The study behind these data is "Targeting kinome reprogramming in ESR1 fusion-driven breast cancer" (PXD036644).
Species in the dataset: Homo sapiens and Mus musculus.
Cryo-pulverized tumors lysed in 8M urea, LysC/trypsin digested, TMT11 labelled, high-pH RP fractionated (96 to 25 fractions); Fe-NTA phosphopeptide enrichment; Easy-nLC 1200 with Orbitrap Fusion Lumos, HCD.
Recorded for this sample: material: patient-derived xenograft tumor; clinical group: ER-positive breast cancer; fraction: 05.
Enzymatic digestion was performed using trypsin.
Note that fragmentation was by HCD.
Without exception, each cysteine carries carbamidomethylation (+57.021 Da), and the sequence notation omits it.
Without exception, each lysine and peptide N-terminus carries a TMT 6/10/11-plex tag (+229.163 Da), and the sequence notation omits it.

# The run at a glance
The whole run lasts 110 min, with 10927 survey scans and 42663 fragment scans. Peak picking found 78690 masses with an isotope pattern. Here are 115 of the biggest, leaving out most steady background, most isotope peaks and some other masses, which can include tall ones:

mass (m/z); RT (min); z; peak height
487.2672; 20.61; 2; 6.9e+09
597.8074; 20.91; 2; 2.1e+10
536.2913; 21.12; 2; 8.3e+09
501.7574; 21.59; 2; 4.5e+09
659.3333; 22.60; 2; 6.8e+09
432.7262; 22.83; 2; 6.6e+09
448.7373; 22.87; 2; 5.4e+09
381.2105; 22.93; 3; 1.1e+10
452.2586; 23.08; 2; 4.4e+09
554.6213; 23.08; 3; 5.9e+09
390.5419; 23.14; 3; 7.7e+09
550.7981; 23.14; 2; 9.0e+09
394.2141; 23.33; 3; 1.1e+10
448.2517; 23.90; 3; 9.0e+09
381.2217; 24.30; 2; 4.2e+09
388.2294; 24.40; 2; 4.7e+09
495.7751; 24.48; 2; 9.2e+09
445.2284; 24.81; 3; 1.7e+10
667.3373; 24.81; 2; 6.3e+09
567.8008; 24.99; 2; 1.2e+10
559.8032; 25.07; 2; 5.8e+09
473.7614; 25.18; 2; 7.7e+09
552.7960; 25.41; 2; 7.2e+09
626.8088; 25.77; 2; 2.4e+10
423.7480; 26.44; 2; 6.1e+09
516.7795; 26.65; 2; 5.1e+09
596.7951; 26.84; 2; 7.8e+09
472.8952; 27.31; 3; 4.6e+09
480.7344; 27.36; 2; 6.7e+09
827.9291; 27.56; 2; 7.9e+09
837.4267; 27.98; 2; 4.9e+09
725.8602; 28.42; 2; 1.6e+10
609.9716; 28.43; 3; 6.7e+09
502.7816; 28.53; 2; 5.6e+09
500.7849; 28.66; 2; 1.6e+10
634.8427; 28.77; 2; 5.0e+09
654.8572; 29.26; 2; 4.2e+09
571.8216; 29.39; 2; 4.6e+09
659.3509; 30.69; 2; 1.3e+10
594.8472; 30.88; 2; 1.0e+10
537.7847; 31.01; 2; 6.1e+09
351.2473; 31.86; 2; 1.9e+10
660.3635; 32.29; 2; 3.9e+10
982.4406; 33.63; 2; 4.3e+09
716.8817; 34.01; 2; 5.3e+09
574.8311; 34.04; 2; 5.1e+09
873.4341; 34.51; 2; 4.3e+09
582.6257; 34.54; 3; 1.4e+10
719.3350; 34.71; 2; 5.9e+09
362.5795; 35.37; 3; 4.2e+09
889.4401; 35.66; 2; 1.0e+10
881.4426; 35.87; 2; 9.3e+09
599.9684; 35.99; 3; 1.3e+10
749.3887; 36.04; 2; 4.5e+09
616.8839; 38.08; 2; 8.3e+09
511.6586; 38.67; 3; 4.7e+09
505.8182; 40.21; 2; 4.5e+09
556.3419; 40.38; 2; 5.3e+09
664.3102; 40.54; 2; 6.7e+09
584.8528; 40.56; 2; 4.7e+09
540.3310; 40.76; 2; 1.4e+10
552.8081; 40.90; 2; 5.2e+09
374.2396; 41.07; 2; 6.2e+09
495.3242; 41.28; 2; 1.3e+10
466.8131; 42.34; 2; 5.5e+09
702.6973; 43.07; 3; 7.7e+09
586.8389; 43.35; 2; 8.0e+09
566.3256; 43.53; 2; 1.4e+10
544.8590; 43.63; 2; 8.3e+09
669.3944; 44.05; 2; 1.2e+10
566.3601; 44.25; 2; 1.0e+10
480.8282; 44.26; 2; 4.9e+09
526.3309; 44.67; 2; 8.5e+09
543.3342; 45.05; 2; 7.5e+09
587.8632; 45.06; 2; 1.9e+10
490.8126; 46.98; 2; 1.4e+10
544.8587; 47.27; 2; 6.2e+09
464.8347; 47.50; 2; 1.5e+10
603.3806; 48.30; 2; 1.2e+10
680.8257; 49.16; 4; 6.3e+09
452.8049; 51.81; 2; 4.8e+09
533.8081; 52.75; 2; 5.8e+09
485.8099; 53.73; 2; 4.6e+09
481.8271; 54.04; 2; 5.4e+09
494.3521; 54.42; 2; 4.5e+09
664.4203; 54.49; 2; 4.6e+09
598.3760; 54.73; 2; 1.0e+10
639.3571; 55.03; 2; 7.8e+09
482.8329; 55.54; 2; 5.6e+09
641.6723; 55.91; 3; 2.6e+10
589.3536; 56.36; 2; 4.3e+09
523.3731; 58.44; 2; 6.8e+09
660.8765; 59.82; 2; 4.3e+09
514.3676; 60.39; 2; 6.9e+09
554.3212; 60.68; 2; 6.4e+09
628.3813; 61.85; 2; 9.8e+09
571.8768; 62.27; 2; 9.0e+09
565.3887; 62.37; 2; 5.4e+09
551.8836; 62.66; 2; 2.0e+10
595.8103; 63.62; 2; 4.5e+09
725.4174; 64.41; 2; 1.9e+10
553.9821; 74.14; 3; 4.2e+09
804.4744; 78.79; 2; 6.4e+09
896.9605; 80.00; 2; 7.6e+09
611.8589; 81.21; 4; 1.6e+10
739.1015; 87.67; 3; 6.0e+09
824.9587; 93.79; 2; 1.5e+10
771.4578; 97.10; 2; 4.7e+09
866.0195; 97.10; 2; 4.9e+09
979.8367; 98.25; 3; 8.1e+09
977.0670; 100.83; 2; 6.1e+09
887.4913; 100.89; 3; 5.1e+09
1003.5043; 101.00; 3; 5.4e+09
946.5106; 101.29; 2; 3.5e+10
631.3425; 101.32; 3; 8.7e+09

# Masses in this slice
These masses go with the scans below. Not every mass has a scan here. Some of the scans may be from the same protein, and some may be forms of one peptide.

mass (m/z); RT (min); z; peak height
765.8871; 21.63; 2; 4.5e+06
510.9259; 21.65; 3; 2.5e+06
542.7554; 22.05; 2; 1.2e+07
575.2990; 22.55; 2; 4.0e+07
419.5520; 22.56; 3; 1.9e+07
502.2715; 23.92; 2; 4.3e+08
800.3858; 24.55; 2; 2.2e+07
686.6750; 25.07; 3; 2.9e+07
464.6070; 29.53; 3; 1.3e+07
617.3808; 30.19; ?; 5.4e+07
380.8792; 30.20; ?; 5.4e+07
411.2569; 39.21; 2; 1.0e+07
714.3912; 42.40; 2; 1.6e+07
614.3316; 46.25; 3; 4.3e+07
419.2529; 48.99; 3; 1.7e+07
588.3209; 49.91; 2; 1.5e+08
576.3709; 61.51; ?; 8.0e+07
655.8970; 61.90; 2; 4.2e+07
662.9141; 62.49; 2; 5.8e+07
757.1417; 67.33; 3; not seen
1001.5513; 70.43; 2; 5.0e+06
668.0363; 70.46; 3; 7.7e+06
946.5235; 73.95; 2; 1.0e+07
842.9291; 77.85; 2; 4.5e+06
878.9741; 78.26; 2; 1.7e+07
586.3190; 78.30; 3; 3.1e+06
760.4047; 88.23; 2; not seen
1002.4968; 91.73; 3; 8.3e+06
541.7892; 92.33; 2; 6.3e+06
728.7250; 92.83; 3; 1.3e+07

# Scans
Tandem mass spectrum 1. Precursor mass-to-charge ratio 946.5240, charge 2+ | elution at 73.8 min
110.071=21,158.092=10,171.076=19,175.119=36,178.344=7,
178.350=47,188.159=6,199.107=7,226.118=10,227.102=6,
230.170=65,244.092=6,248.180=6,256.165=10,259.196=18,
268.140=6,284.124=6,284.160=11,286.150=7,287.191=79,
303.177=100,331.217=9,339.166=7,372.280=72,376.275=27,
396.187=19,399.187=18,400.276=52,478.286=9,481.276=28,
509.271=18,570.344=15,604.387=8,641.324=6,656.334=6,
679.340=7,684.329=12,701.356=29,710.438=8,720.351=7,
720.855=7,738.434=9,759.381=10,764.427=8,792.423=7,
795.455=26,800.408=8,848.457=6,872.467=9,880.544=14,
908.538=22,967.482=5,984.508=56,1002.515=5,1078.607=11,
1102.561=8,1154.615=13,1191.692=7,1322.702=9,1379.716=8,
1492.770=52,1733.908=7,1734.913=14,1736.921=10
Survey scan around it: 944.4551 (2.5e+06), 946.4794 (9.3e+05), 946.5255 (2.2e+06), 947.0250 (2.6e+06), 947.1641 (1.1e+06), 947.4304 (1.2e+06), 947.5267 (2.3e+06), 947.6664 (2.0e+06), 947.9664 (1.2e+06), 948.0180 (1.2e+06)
Putative IDs:
1) GLP(ox)GPAGLP(ox)GIP(ox)GIDGAR (prob. 0.75)
2) anything else (prob. 0.25)
Source protein: Collagen type V alpha 3 chain (Col5a3, Q9JLI2, Mus musculus), if the peptide is right
Fragment annotation: y1-NH3 (158.092), internal P(ox)G (171.076), y1 (175.119), internal GPA (226.118), tag ion (230.170), internal DGA (244.092), a1 (259.196), internal LP(ox)G (284.160), y3-NH3 (286.150), b1 (287.191), y3 (303.177), internal P(ox)GPA (339.166), a2 (372.280), internal P(ox)GPAG (396.187), internal P(ox)GID (399.187), b2 (400.276), internal P(ox)GPAGL (509.271), b4 (570.344), y7-NH3 (684.329), y7 (701.356), a6 (710.438), b6 (738.434), b7 (795.455), a8 (880.544), b8 (908.538), y10-NH3 (967.482), y10 (984.508), b10 (1078.607), y12 (1154.615), b11 (1191.692), y14 (1322.702), y15 (1379.716), y16 (1492.770)

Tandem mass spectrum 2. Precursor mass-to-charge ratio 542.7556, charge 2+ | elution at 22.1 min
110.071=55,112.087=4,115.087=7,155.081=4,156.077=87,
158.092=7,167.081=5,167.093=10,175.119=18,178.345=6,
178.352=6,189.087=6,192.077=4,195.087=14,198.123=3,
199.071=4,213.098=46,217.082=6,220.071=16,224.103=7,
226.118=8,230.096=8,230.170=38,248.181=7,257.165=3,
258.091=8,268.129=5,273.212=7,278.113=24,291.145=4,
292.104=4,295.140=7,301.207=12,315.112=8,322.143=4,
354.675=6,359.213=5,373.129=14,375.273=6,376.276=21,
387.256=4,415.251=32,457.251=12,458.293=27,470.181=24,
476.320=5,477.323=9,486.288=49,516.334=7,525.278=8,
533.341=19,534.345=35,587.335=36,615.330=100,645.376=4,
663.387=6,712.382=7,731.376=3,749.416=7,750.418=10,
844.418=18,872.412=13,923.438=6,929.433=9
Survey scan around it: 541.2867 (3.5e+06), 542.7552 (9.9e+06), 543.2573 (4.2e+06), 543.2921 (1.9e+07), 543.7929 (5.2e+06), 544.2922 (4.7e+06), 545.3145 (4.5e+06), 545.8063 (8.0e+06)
Putative IDs:
1) ANAEPCGH (prob. 0.99)
Source protein: 1-phosphatidylinositol 3-phosphate 5-kinase (PIKFYVE, Q9Y2I7)
Fragment annotation: imm H (110.071), y1 (156.077), y2-H2O (195.087), y2 (213.098), internal PC-CO (230.096), tag ion (230.170), internal PC (258.091), a1 (273.212), b1 (301.207), internal PCG (315.112), y3 (373.129), a2 (387.256), b2 (415.251), a3 (458.293), y4 (470.181), b3 (486.288), a4 (587.335), b4 (615.330), b5 (712.382), a6 (844.418), b6 (872.412), b7 (929.433)

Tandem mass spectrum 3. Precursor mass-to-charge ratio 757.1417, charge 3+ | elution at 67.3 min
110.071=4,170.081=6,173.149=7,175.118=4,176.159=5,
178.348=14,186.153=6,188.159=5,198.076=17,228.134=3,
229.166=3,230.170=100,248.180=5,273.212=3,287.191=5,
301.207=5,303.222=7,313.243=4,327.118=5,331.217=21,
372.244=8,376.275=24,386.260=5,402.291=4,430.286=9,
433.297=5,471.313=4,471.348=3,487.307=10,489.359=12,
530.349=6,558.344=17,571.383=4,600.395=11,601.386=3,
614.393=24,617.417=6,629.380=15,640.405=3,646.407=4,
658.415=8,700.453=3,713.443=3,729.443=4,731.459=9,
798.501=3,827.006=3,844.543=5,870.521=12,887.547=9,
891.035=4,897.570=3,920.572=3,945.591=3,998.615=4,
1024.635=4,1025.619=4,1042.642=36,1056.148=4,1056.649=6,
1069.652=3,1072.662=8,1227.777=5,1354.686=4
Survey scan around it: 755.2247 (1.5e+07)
Putative IDs:
1) TVGAAQLKPTLNQLK (prob. 0.99)
Source protein: Serine/threonine-protein kinase WNK2 (WNK2, Q9Y3S1)
Fragment annotation: internal LN (228.134), tag ion (230.170), a1 (303.222), b1 (331.217), y1 (376.275), a2 (402.291), b2 (430.286), y2-H2O (471.348), b3 (487.307), y2 (489.359), a4 (530.349), b4 (558.344), y3-NH3 (600.395), a5 (601.386), b8++ (614.393), y3 (617.417), b5 (629.380), y8++ (700.453), b10++ (713.443), y4 (731.459), b12++ (827.006), y5 (844.543), b7 (870.521), b13++ (891.035), y13++ (920.572), y6 (945.591), y7-H2O (1024.635), y7-NH3 (1025.619), y7 (1042.642), b8 (1227.777)

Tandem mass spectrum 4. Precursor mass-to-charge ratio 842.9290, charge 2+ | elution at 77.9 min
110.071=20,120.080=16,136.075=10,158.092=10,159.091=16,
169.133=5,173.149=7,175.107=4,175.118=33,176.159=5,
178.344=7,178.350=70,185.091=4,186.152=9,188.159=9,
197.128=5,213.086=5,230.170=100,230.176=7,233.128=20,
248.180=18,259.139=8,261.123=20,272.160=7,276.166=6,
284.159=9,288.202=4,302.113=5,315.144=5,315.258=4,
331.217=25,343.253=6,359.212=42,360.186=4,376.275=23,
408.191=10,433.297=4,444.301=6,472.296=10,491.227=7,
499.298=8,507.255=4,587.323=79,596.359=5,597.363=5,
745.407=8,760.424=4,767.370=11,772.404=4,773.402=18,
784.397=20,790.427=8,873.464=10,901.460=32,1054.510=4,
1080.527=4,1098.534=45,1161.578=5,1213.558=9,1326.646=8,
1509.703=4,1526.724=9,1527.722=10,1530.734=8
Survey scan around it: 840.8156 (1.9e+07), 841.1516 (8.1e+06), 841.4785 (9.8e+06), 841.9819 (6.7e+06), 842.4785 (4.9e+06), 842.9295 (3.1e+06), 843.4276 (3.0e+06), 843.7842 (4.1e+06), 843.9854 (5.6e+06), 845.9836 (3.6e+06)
Putative IDs:
1) EIDWQPYFTTR (prob. 0.99)
Source protein: Sorting nexin-13 (SNX13, Q9Y5W8)
Fragment annotation: imm F (120.080), imm Y (136.075), y1-NH3 (158.092), imm W (159.091), y1 (175.118), tag ion (230.170), internal PY-CO (233.128), y2-NH3 (259.139), internal PY (261.123), y2 (276.166), internal DW (302.113), internal WQ (315.144), a1 (331.217), b1 (359.212), y3-NH3 (360.186), internal PYF (408.191), a2 (444.301), b2 (472.296), y4-NH3 (507.255), b3 (587.323), a4 (745.407), y6-NH3 (767.370), b4 (773.402), y6 (784.397), a5 (873.464), b5 (901.460), y8-H2O (1080.527), y8 (1098.534), b7 (1161.578), y9 (1213.558), y10 (1326.646)

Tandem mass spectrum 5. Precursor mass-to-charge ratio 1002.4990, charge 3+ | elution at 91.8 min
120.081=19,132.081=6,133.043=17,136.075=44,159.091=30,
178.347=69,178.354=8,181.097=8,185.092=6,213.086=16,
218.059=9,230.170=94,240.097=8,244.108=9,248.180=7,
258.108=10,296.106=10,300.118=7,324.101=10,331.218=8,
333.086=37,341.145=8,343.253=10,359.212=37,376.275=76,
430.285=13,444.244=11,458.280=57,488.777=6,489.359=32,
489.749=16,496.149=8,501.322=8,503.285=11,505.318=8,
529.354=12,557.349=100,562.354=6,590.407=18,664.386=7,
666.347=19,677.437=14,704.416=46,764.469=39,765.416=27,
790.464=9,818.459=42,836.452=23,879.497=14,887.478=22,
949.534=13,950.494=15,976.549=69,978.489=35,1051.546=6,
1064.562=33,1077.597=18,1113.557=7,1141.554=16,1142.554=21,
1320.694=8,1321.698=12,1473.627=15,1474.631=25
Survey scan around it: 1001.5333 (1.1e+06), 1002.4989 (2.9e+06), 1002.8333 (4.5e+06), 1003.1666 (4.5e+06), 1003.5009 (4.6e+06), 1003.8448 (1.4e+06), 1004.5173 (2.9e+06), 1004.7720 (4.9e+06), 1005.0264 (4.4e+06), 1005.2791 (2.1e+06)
Putative IDs:
1) EVVFNCYCGDVIGWTPDSSTLK (prob. 0.60)
2) EVVFNCYCGDVIGWTPDSSTIK (prob. 0.40)
The sequence fits with Ile and with Leu.
Source protein: Signal-induced proliferation-associated 1-like protein 3 (SIPA1L3, O60292)
Fragment annotation, assuming the first: imm F (120.081), imm C(cam) (133.043), imm Y (136.075), imm W (159.091), internal PD-CO (185.092), internal PD (213.086), internal CG (218.059), tag ion (230.170), internal GW (244.108), internal CY-CO (296.106), internal PDS (300.118), internal CY (324.101), a1 (331.218), internal CGD (333.086), b1 (359.212), y1 (376.275), a2 (430.285), b2 (458.280), y7++ (488.777), y2 (489.359), internal YCGD (496.149), a3 (529.354), b3 (557.349), y3 (590.407), y4 (677.437), b4 (704.416), y5 (764.469), a5 (790.464), b5 (818.459), y6 (879.497), a6 (950.494), y7 (976.549), b6 (978.489), y8 (1077.597), a7 (1113.557), b7 (1141.554), b7 isotope (1142.554), y10 (1320.694), y10 isotope (1321.698), b10 (1473.627), b10 isotope (1474.631)

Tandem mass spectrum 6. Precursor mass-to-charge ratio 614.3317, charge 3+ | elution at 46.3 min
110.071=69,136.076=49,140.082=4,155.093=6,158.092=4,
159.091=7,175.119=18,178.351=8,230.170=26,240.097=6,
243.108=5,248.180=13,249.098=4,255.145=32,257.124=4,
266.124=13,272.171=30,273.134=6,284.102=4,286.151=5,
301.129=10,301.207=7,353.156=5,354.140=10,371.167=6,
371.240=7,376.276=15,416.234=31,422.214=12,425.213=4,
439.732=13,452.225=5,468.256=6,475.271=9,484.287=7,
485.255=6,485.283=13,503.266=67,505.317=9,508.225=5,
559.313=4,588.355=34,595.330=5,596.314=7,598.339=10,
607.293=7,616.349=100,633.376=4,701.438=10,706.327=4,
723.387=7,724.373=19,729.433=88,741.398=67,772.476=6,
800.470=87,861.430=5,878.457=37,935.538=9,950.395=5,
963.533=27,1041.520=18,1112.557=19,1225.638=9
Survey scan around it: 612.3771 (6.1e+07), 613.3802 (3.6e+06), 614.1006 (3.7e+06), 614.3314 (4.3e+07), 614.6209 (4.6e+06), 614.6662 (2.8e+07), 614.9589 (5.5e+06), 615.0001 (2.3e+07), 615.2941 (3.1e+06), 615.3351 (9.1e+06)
Putative IDs:
1) ADSILAYHQQNVPR (prob. 0.99)
Source protein: B-cell CLL/lymphoma 9-like protein (BCL9L, Q86UU0)
Fragment annotation: imm H (110.071), imm Y (136.076), y1-NH3 (158.092), y1 (175.119), tag ion (230.170), internal QN (243.108), y2-NH3 (255.145), internal QQ (257.124), internal HQ (266.124), y2 (272.171), internal YH-CO (273.134), internal YH (301.129), b1 (301.207), internal QQN (371.167), y3 (371.240), b2 (416.234), y7++ (439.732), y4-NH3 (468.256), a3 (475.271), b3-H2O (485.255), y4 (485.283), b3 (503.266), internal HQQN (508.225), a4 (588.355), y5-NH3 (596.314), b4-H2O (598.339), b4 (616.349), a5 (701.438), y6-NH3 (724.373), b5 (729.433), y6 (741.398), a6 (772.476), b6 (800.470), y7-NH3 (861.430), y7 (878.457), a7 (935.538), b7 (963.533), y8 (1041.520), y9 (1112.557), y10 (1225.638)

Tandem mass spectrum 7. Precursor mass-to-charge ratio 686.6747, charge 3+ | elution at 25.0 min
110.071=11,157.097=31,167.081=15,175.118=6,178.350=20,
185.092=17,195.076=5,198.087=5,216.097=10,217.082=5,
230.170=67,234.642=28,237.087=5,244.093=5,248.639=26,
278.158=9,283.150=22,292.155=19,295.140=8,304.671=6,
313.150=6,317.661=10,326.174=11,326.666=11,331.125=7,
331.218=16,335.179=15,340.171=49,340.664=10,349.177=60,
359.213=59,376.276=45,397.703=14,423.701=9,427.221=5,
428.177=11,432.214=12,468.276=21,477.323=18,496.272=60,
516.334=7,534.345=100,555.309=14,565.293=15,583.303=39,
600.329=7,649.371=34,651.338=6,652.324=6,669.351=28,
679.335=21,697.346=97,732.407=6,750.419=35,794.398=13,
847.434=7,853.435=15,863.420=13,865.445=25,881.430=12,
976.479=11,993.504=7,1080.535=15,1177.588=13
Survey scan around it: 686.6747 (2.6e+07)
Putative IDs:
1) EHSNPSPSQDTDGTK (prob. 0.99)
Source protein: Signal-induced proliferation-associated 1-like protein 3 (SIPA1L3, O60292)
Fragment annotation: imm H (110.071), internal PS-CO (157.097), internal PS-H2O (167.081), internal PS (185.092), internal SQ-H2O (198.087), internal SQ (216.097), internal DT (217.082), tag ion (230.170), internal QD (244.093), b2++ (248.639), b3-H2O++ (283.150), b3++ (292.155), internal PSQ-H2O (295.140), internal PSQ (313.150), internal SQD (331.125), a1 (331.218), b4-H2O++ (340.171), b4-NH3++ (340.664), b4++ (349.177), b1 (359.213), y1 (376.276), b5++ (397.703), internal PSQD (428.177), b6-H2O++ (432.214), a2 (468.276), y2 (477.323), b2 (496.272), y3-H2O (516.334), y3 (534.345), a3 (555.309), b3-H2O (565.293), b3 (583.303), y4 (649.371), a4 (669.351), b4-H2O (679.335), b4 (697.346), y5-H2O (732.407), y5 (750.419), b5 (794.398), y6-H2O (847.434), a6 (853.435), b6-H2O (863.420), y6 (865.445), b6 (881.430), y7-NH3 (976.479), y7 (993.504), y8 (1080.535), y9 (1177.588)

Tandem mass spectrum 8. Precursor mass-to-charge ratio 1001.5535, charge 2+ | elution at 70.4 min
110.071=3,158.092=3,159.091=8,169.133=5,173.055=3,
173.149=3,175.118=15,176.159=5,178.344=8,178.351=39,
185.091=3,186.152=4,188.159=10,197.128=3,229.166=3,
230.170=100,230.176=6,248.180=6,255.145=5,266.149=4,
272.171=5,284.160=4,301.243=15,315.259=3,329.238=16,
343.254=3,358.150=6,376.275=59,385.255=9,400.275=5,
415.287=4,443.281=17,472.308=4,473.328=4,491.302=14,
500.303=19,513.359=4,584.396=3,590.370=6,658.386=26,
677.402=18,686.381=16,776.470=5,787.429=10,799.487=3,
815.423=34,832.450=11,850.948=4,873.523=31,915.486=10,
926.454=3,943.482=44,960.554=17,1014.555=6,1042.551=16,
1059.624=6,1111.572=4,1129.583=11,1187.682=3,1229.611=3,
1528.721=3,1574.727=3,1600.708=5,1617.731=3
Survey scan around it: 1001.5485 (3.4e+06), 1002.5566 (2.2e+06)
Putative IDs:
1) VNGWEQVSPVSVDK (prob. 0.99)
Source protein: Intermembrane lipid transfer protein VPS13D (VPS13D, Q5THJ4)
Fragment annotation: imm W (159.091), internal PV-CO (169.133), internal SP (185.091), internal PV (197.128), tag ion (230.170), internal VSP-H2O (266.149), internal VSP (284.160), a1 (301.243), b1 (329.238), internal NGW (358.150), y1 (376.275), a2 (415.287), b2 (443.281), a3 (472.308), y2 (491.302), b3 (500.303), y3 (590.370), a4 (658.386), y4 (677.402), b4 (686.381), y5 (776.470), a5 (787.429), b5 (815.423), y6 (873.523), a6 (915.486), b6-NH3 (926.454), b6 (943.482), y7 (960.554), a7 (1014.555), b7 (1042.551), y8 (1059.624), b8-H2O (1111.572), b8 (1129.583), y9 (1187.682)

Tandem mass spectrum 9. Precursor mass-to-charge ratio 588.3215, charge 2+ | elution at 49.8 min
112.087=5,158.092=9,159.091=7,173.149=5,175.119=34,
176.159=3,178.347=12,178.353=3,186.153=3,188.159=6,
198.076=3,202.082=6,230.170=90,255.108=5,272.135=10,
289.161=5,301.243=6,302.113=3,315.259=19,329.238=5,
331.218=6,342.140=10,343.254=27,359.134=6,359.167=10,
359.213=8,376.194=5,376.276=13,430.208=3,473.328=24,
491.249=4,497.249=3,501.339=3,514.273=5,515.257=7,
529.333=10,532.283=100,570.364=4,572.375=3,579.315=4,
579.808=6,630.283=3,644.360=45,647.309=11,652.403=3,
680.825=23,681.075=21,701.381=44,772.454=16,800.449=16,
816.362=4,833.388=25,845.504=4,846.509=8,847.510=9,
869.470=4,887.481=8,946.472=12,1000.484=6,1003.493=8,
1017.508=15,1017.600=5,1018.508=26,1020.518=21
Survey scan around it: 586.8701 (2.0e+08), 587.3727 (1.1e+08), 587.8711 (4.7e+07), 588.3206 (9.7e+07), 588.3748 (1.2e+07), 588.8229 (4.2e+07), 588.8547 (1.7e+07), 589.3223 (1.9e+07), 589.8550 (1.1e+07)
Putative IDs:
1) LWDGVSNR (prob. 0.99)
Source protein: Cleavage stimulation factor subunit 1 (CSTF1, Q05048)
Fragment annotation: imm R-NH3 (112.087), y1-NH3 (158.092), imm W (159.091), y1 (175.119), internal SN (202.082), tag ion (230.170), y2-NH3 (272.135), y2 (289.161), internal WD (302.113), a1 (315.259), b1 (343.254), internal WDG (359.134), y3-NH3 (359.167), y3 (376.194), a2 (501.339), y5-H2O (514.273), y5-NH3 (515.257), b2 (529.333), y5 (532.283), precursor-H2O++ (579.315), precursor-NH3++ (579.808), y6-NH3 (630.283), b3 (644.360), y6 (647.309), b4 (701.381), a5 (772.454), b5 (800.449), y7-NH3 (816.362), y7 (833.388), b6-H2O (869.470), b6 (887.481)

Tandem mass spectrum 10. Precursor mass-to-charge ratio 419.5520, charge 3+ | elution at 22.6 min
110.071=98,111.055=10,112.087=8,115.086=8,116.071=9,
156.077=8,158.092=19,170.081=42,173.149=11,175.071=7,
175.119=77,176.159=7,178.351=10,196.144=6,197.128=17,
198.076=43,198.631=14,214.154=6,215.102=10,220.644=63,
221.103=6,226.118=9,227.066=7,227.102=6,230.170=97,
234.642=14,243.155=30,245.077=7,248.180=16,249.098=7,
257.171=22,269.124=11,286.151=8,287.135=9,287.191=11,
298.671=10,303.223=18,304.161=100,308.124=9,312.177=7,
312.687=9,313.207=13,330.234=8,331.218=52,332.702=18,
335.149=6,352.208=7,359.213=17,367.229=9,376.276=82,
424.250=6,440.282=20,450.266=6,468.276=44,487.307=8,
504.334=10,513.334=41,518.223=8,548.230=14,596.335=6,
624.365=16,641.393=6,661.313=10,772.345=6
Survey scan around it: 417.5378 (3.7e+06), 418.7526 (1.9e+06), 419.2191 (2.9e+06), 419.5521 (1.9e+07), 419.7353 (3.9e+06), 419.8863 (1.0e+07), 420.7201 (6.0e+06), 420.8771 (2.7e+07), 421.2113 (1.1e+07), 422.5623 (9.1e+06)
Putative IDs:
1) THQIEDER (prob. 0.98)
Source protein: 2-phosphoxylose phosphatase 1 (PXYLP1, Q8TE99)
Fragment annotation: imm H (110.071), imm R-NH3 (112.087), y1-NH3 (158.092), y1 (175.119), tag ion (230.170), b2++ (234.642), y2-H2O (286.151), y2-NH3 (287.135), b3++ (298.671), a1 (303.223), y2 (304.161), b1 (331.218), a2 (440.282), b2-H2O (450.266), b2 (468.276), y4 (548.230), b3 (596.335), y5 (661.313), y6-NH3 (772.345)

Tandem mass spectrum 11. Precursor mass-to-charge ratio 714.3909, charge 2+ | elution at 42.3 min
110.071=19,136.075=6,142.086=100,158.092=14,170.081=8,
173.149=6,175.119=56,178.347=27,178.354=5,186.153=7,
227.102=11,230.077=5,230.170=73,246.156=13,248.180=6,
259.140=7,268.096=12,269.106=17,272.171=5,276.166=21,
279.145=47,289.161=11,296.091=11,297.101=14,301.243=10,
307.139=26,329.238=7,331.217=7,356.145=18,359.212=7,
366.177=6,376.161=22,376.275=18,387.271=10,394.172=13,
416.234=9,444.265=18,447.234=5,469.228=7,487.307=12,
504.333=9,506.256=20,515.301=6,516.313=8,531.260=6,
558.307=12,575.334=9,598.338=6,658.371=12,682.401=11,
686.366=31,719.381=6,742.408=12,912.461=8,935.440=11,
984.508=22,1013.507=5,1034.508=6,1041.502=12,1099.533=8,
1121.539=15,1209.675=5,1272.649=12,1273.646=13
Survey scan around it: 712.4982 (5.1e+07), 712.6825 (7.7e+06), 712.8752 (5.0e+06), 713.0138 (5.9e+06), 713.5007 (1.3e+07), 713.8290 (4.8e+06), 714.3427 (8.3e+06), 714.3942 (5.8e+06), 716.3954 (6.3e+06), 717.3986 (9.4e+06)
Putative IDs:
1) VDNQPEELVR (prob. 0.90)
Source protein: Synaptotagmin-like protein 2 (SYTL2, Q9HCH5)
Fragment annotation: y1-NH3 (158.092), y1 (175.119), tag ion (230.170), a1 (301.243), b1 (329.238), internal PEE (356.145), y3 (387.271), b2 (444.265), internal PEEL (469.228), y4 (516.313), b3 (558.307), a4 (658.371), b4 (686.366), y6 (742.408), b6 (912.461), y8 (984.508), a7 (1013.507), b7 (1041.502), y9 (1099.533)

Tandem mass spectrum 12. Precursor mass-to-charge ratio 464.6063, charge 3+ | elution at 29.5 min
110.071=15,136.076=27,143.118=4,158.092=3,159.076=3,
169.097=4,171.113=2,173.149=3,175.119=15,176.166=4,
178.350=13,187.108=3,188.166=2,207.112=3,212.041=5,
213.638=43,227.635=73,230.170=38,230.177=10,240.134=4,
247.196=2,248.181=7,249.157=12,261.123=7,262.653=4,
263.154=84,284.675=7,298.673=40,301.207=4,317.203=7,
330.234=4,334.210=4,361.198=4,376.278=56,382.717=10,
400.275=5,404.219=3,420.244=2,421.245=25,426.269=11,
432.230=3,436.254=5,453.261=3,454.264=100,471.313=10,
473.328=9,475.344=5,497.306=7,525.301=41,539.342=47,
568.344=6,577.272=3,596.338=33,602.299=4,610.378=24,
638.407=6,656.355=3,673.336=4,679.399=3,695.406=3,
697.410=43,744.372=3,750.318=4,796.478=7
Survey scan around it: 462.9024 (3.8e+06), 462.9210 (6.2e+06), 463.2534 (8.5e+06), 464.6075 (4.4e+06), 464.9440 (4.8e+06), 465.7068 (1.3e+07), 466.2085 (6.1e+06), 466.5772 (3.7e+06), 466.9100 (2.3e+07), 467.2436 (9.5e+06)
Putative IDs:
1) SHAAVSAYK (prob. 0.99)
Source protein: Peptidyl-tRNA hydrolase 2, mitochondrial (Ptrh2, Q8R2Y8, Mus musculus)
Fragment annotation: imm H (110.071), imm Y (136.076), internal AV-CO (143.118), internal SA (159.076), internal VS-H2O (169.097), internal AV (171.113), internal VS (187.108), b2++ (227.635), tag ion (230.170), b3++ (263.154), b4++ (298.673), b1 (317.203), y1 (376.278), b6-H2O++ (382.717), a2 (426.269), b2-H2O (436.254), b2 (454.264), a3 (497.306), b3 (525.301), y2 (539.342), a4 (568.344), b4 (596.338), y3 (610.378), y4-H2O (679.399), b5 (695.406), y4 (697.410), y5 (796.478)

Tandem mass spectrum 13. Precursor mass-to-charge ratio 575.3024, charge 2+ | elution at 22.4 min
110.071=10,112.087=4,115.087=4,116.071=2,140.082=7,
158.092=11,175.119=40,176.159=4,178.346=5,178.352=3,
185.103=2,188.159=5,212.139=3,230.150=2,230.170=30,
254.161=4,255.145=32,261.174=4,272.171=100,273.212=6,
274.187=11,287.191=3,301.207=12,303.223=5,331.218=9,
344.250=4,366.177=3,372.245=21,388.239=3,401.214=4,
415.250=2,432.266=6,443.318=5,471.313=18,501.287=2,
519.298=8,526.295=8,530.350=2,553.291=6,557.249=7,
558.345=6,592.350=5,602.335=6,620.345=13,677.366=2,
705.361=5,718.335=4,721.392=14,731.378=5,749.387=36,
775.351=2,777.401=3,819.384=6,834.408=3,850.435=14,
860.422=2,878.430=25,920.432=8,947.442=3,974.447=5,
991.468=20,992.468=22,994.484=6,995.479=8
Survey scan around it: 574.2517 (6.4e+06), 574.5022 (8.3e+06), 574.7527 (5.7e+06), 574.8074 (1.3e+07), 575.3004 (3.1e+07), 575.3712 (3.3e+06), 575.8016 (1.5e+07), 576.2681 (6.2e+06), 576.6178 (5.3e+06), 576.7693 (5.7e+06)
Putative IDs:
1) TTSTEEPR (prob. 0.99)
Source protein: Intermembrane lipid transfer protein VPS13D (VPS13D, Q5THJ4)
Fragment annotation: imm R-NH3 (112.087), y1-NH3 (158.092), y1 (175.119), tag ion (230.170), y2-H2O (254.161), y2-NH3 (255.145), y2 (272.171), a1 (303.223), b1 (331.218), y3 (401.214), b2 (432.266), b3-H2O (501.287), b3 (519.298), a4 (592.350), b4-H2O (602.335), b4 (620.345), y6 (718.335), a5 (721.392), b5-H2O (731.378), b5 (749.387), y7 (819.384), a6 (850.435), b6-H2O (860.422), b6 (878.430)

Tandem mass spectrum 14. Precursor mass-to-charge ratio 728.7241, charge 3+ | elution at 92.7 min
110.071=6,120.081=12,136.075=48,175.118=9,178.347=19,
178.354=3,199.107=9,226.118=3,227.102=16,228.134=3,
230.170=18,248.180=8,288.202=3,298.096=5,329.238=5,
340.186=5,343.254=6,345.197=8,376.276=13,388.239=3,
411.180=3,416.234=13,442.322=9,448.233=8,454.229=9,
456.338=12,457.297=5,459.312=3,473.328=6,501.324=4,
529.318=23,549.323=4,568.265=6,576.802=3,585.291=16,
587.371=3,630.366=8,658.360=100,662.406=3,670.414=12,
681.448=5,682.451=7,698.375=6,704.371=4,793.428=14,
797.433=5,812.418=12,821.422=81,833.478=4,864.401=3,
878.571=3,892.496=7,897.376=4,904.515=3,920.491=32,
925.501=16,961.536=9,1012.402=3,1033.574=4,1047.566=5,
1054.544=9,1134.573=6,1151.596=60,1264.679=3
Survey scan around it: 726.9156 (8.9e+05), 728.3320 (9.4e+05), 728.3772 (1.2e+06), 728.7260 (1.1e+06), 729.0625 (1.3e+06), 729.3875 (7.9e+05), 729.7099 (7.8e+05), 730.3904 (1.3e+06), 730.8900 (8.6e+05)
Putative IDs:
1) DALEYVIPELNIHCLR (prob. 0.99)
Source protein: Signal-induced proliferation-associated 1-like protein 3 (SIPA1L3, O60292)
Fragment annotation: imm H (110.071), imm Y (136.075), y1 (175.118), internal PE-CO (199.107), internal PE (227.102), internal LN (228.134), tag ion (230.170), y2 (288.202), internal HC (298.096), internal IPE (340.186), b1 (345.197), a2 (388.239), internal IHC (411.180), b2 (416.234), y3 (448.233), internal PELN (454.229), a3 (501.324), b3 (529.318), y4-NH3 (568.265), y4 (585.291), a4 (630.366), b4 (658.360), y5 (698.375), internal PELNIH (704.371), a5 (793.428), y6 (812.418), b5 (821.422), a6 (892.496), b6 (920.491), y7 (925.501), b7 (1033.574), y8 (1054.544), y9-NH3 (1134.573), y9 (1151.596), y10 (1264.679)

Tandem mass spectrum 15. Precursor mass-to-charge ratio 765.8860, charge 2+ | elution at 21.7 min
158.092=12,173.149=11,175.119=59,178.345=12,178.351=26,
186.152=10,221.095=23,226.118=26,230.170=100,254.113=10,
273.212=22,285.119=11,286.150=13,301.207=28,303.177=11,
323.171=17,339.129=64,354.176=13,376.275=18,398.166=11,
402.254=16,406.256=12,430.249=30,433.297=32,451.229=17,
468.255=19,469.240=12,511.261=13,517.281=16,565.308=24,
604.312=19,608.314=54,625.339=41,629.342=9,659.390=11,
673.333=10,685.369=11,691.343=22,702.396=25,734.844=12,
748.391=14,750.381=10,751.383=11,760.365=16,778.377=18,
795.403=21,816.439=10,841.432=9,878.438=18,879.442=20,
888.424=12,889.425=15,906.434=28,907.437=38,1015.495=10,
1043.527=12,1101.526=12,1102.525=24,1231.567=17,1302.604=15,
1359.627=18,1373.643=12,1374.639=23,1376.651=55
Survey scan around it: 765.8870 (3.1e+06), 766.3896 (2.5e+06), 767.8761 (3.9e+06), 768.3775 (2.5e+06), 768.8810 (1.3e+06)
Putative IDs:
1) AESSSSQPPQQR (prob. 0.99)
Source protein: Dystrobrevin alpha (DTNA, Q9Y4J8)
Fragment annotation: y1-NH3 (158.092), y1 (175.119), tag ion (230.170), a1 (273.212), y2-NH3 (286.150), b1 (301.207), y2 (303.177), internal QPP (323.171), internal PQQ (354.176), a2 (402.254), b2 (430.249), internal QPPQ (451.229), y4-NH3 (511.261), b3 (517.281), b4 (604.312), y5-NH3 (608.314), y5 (625.339), b5-H2O (673.333), b5 (691.343), a6 (750.381), b6-H2O (760.365), b6 (778.377), a7 (878.438), b7-H2O (888.424), b7 (906.434), y10 (1101.526)

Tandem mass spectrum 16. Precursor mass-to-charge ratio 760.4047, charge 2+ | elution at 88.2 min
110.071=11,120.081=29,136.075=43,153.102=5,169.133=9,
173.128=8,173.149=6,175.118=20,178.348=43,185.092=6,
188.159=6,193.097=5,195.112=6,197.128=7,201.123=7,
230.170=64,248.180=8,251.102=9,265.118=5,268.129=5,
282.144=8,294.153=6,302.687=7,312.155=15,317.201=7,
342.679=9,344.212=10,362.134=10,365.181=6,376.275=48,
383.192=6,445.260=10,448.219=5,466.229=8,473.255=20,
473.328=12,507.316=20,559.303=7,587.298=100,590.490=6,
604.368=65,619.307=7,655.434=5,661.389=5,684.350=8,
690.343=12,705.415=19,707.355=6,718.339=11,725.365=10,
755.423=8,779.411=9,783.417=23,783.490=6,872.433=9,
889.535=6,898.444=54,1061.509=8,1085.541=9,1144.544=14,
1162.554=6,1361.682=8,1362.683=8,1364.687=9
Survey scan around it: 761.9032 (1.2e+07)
Putative IDs:
1) SAYSSFVNLFR (prob. 0.90)
Source protein: 1-phosphatidylinositol 3-phosphate 5-kinase (PIKFYVE, Q9Y2I7)
Fragment annotation: imm F (120.081), imm Y (136.075), y1 (175.118), tag ion (230.170), b1 (317.201), b5-H2O (707.355), b5 (725.365), b6 (872.433), b8 (1085.541)

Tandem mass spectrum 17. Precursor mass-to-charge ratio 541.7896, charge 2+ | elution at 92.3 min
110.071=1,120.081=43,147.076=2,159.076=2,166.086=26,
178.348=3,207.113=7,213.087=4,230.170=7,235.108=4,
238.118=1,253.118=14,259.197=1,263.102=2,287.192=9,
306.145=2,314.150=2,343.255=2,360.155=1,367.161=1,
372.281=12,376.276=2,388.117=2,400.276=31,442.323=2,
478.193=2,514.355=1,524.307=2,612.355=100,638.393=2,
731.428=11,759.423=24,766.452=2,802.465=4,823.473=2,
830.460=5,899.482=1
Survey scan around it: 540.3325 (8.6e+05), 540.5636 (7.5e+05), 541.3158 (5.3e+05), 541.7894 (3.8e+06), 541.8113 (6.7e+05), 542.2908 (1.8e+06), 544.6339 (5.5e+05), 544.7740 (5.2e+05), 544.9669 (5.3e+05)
Putative IDs:
1) GLPDFASF (prob. 0.99)
Source protein: Peroxisomal 2,4-dienoyl-CoA reductase [(3E)-enoyl-CoA-producing] (DECR2, Q9NUI1)
Fragment annotation: imm F (120.081), internal AS (159.076), y1 (166.086), internal PD (213.087), tag ion (230.170), y2-H2O (235.108), y2 (253.118), a1 (259.197), internal DF (263.102), b1 (287.192), y3-H2O (306.145), internal PDF (360.155), a2 (372.281), b2 (400.276), b4 (612.355), a5 (731.428), b5 (759.423), a6 (802.465), b6 (830.460), b7-H2O (899.482)

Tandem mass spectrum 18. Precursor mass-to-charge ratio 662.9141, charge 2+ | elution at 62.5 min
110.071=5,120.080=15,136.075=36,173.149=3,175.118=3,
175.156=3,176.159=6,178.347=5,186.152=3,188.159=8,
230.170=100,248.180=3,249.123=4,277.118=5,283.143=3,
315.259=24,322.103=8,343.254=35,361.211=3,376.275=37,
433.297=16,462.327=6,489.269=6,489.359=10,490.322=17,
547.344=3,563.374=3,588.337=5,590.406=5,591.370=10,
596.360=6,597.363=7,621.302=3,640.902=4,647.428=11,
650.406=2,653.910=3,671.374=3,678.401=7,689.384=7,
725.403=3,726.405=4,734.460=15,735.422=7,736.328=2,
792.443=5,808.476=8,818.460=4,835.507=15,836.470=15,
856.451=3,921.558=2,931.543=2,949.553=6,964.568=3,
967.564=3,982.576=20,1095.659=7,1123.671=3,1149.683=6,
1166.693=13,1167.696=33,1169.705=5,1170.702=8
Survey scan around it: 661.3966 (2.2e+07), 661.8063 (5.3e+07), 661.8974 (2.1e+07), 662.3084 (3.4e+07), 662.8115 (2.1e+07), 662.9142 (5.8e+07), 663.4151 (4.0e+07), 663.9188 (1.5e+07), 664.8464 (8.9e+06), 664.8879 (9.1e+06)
Putative IDs:
1) LFTSGTIK (prob. 0.99)
Source protein: 1-acyl-sn-glycerol-3-phosphate acyltransferase beta (Agpat2, Q8K3K7, Mus musculus)
Fragment annotation: imm F (120.080), tag ion (230.170), internal FT (249.123), a1 (315.259), b1 (343.254), y1 (376.275), a2 (462.327), y2 (489.359), b2 (490.322), a3 (563.374), y3 (590.406), b3 (591.370), y4 (647.428), a4 (650.406), precursor-H2O++ (653.910), b4 (678.401), y5 (734.460), b5 (735.422), a6 (808.476), b6-H2O (818.460), y6 (835.507), b6 (836.470), a7 (921.558), b7-H2O (931.543), b7 (949.553), y7-H2O (964.568), y7 (982.576)

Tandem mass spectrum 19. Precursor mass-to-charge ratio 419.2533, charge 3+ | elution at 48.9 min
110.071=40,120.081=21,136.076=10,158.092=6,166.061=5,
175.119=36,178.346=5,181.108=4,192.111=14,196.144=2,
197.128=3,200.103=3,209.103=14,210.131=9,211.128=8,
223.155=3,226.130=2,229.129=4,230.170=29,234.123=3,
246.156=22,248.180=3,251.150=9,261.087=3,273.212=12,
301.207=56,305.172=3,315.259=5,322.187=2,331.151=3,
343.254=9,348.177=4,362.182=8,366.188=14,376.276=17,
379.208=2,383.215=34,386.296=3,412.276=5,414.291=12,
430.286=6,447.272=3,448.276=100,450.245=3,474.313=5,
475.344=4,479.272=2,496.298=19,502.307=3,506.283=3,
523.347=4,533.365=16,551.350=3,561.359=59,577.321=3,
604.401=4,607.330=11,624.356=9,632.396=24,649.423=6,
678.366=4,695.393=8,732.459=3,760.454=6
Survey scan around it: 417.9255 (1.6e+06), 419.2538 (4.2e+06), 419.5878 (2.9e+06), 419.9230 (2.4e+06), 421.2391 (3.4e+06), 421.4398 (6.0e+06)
Putative IDs:
1) AFLAQIHAR (prob. 0.99)
Source protein: Dystrobrevin alpha (DTNA, Q9Y4J8)
Fragment annotation: imm H (110.071), imm F (120.081), y1-NH3 (158.092), y1 (175.119), internal HA-CO (181.108), y3++ (192.111), internal AQ (200.103), internal HA (209.103), internal IH-CO (223.155), y2-NH3 (229.129), tag ion (230.170), y2 (246.156), internal IH (251.150), a1 (273.212), b1 (301.207), internal IHA (322.187), y3-NH3 (366.188), internal QIH (379.208), y3 (383.215), b2 (448.276), internal AQIH (450.245), y4-NH3 (479.272), y4 (496.298), a3 (533.365), b3 (561.359), a4 (604.401), y5-NH3 (607.330), y5 (624.356), b4 (632.396), y6-NH3 (678.366), y6 (695.393), a5 (732.459), b5 (760.454)

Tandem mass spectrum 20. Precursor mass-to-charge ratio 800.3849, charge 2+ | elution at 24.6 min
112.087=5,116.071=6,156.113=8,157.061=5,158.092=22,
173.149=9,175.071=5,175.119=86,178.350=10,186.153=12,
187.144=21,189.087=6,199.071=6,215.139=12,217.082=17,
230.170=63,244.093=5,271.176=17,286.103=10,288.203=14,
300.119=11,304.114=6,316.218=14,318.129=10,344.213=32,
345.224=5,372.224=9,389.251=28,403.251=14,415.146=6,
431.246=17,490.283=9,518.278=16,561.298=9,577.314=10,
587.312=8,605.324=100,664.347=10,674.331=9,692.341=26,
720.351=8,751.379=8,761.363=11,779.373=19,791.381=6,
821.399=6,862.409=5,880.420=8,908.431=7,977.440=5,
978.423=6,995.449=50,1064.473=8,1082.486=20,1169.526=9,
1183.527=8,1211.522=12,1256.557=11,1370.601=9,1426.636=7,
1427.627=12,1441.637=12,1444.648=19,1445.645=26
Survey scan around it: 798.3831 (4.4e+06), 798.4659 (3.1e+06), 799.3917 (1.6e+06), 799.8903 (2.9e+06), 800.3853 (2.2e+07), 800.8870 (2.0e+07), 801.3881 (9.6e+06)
Putative IDs:
1) NSSSSSTDSETLR (prob. 0.99)
Source protein: Synaptotagmin-like protein 2 (SYTL2, Q9HCH5)
Fragment annotation: imm R-NH3 (112.087), internal SS-H2O (157.061), y1-NH3 (158.092), internal SS (175.071), y1 (175.119), internal TL-CO (187.144), internal ST (189.087), internal TD-H2O (199.071), internal TL (215.139), internal TD (217.082), tag ion (230.170), y2-NH3 (271.176), internal STD-H2O (286.103), y2 (288.203), internal SET-H2O (300.119), internal STD (304.114), a1 (316.218), internal SET (318.129), b1 (344.213), y3-NH3 (372.224), y3 (389.251), a2 (403.251), b2 (431.246), a3 (490.283), b3 (518.278), y5-H2O (587.312), y5 (605.324), a5 (664.347), b5-H2O (674.331), b5 (692.341), y6 (720.351), a6 (751.379), b6-H2O (761.363), b6 (779.373), precursor-H2O++ (791.381), y7 (821.399), b7-H2O (862.409), b7 (880.420), y8 (908.431), b8-H2O (977.440), b8-NH3 (978.423), b8 (995.449), b9-H2O (1064.473), b9 (1082.486), y11 (1169.526), a10 (1183.527), b10 (1211.522), y12 (1256.557)

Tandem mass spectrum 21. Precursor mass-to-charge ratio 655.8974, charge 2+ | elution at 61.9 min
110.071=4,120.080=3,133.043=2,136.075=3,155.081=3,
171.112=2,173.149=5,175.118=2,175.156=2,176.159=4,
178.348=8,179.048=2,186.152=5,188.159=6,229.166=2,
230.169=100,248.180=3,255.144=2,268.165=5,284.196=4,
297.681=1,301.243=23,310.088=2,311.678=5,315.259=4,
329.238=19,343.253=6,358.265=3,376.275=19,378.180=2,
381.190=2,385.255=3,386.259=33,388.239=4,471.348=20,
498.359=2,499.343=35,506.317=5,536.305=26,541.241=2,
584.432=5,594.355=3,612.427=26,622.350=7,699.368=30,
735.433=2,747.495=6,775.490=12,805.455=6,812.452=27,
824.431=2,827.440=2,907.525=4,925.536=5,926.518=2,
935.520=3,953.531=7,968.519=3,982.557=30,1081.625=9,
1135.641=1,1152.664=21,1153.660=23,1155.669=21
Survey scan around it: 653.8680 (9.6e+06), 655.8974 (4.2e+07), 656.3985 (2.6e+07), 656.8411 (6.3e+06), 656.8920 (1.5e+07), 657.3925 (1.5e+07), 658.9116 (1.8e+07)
Putative IDs:
1) VGILYCK (prob. 0.99)
Source protein: Signal-induced proliferation-associated 1-like protein 3 (SIPA1L3, O60292)
Fragment annotation: imm C(cam) (133.043), imm Y (136.075), internal GI (171.112), tag ion (230.169), internal GIL (284.196), a1 (301.243), b1 (329.238), a2 (358.265), y1 (376.275), b2 (386.259), a3 (471.348), b3 (499.343), y2 (536.305), a4 (584.432), b4 (612.427), y3 (699.368), a5 (747.495), b5 (775.490), y4 (812.452), a6 (907.525), y5 (925.536), b6 (935.520), y6 (982.557)

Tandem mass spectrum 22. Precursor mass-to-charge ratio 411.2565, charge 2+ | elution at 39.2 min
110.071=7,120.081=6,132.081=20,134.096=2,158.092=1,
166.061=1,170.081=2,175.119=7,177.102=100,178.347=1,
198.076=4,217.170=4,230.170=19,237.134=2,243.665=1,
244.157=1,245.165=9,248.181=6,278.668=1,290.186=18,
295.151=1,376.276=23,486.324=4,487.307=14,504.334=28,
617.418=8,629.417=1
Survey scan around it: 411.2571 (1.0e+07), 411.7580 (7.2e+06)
Putative IDs: no reliable match

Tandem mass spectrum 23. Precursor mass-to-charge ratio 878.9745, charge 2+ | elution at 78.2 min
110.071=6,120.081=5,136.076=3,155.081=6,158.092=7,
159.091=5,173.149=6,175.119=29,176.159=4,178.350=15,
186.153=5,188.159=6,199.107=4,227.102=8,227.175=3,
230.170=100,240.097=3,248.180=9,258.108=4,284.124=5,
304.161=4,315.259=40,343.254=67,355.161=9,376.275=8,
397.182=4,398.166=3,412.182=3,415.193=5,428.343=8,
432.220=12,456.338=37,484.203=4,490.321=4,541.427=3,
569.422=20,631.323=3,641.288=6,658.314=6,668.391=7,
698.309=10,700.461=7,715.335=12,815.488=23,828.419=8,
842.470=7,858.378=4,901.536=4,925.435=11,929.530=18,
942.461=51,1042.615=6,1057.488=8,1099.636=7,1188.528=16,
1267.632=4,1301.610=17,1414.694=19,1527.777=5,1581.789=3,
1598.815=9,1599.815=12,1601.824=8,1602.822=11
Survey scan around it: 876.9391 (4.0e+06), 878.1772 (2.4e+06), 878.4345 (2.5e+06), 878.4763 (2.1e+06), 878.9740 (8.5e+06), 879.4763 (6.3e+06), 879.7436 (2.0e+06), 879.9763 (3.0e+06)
Putative IDs:
1) LIIMDNLGPEQER (prob. 0.99)
Source protein: Signal-induced proliferation-associated 1-like protein 3 (SIPA1L3, O60292)
Fragment annotation: internal GP (155.081), y1-NH3 (158.092), y1 (175.119), internal PE-CO (199.107), internal PE (227.102), internal II (227.175), tag ion (230.170), internal EQ-H2O (240.097), internal EQ (258.108), internal GPE (284.124), y2 (304.161), a1 (315.259), b1 (343.254), internal PEQ (355.161), internal GPEQ (412.182), y3-NH3 (415.193), a2 (428.343), y3 (432.220), b2 (456.338), internal PEQE (484.203), a3 (541.427), b3 (569.422), y5-NH3 (641.288), y5 (658.314), y6-NH3 (698.309), b4 (700.461), y6 (715.335), b5 (815.488), y7 (828.419), a6 (901.536), y8-NH3 (925.435), b6 (929.530), y8 (942.461), b7 (1042.615), y9 (1057.488), b8 (1099.636), y10 (1188.528), y11 (1301.610), y12 (1414.694)

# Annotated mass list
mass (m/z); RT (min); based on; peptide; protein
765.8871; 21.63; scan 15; AESSSSQPPQQR; DTNA
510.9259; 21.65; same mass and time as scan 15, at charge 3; AESSSSQPPQQR; DTNA
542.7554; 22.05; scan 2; ANAEPCGH; PIKFYVE
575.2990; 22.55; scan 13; TTSTEEPR; VPS13D
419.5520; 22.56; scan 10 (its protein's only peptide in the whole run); THQIEDER; PXYLP1 (rests on one peptide)
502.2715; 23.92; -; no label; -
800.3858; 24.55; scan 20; NSSSSSTDSETLR; SYTL2
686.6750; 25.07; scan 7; EHSNPSPSQDTDGTK; SIPA1L3
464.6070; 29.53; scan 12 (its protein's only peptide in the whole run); SHAAVSAYK; Ptrh2 (rests on one peptide)
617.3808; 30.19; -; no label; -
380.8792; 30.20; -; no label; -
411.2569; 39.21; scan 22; no label; -
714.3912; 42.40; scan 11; VDNQPEELVR; SYTL2
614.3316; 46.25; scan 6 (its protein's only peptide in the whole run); ADSILAYHQQNVPR; BCL9L (rests on one peptide)
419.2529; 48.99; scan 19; AFLAQIHAR; DTNA
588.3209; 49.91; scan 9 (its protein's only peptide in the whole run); LWDGVSNR; CSTF1 (rests on one peptide)
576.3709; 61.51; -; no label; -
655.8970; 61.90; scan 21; VGILYCK; SIPA1L3
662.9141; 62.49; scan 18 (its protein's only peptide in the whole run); LFTSGTIK; Agpat2 (rests on one peptide)
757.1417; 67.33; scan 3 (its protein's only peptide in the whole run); TVGAAQLKPTLNQLK; WNK2 (rests on one peptide)
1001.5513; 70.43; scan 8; VNGWEQVSPVSVDK; VPS13D
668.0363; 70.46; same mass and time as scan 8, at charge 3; VNGWEQVSPVSVDK; VPS13D
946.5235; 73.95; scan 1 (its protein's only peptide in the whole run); GLP(ox)GPAGLP(ox)GIP(ox)GIDGAR (uncertain); Col5a3, if the peptide is right (rests on one peptide)
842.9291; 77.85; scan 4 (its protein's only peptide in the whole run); EIDWQPYFTTR; SNX13 (rests on one peptide)
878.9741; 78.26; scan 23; LIIMDNLGPEQER; SIPA1L3
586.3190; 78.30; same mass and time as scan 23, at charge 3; LIIMDNLGPEQER; SIPA1L3
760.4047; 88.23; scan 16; SAYSSFVNLFR; PIKFYVE
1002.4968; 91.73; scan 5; EVVFNCYCGDVIGWTPDSSTLK (I or L uncertain); SIPA1L3
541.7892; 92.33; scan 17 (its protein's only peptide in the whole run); GLPDFASF; DECR2 (rests on one peptide)
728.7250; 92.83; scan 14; DALEYVIPELNIHCLR; SIPA1L3

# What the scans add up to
- Scans 2 and 16: 2 peptides of 1-phosphatidylinositol 3-phosphate 5-kinase (PIKFYVE, Q9Y2I7). These scans cover residues 44-54 and 1354-1361 of its 2098 residues.
- Scans 5, 7, 14, 21 and 23: 5 peptides of Signal-induced proliferation-associated 1-like protein 3 (SIPA1L3, O60292). These scans cover residues 95-109, 584-599, 625-631, 906-927 and 1517-1529 of its 1781 residues.
- Scans 8 and 13: 2 peptides of Intermembrane lipid transfer protein VPS13D (VPS13D, Q5THJ4). These scans cover residues 2091-2098 and 2976-2989 of its 4388 residues.
- Scans 11 and 20: 2 peptides of Synaptotagmin-like protein 2 (SYTL2, Q9HCH5). These scans cover residues 276-288 and 525-534 of its 934 residues.
- Scans 15 and 19: 2 peptides of Dystrobrevin alpha (DTNA, Q9Y4J8). These scans cover residues 446-457 and 668-676 of its 743 residues.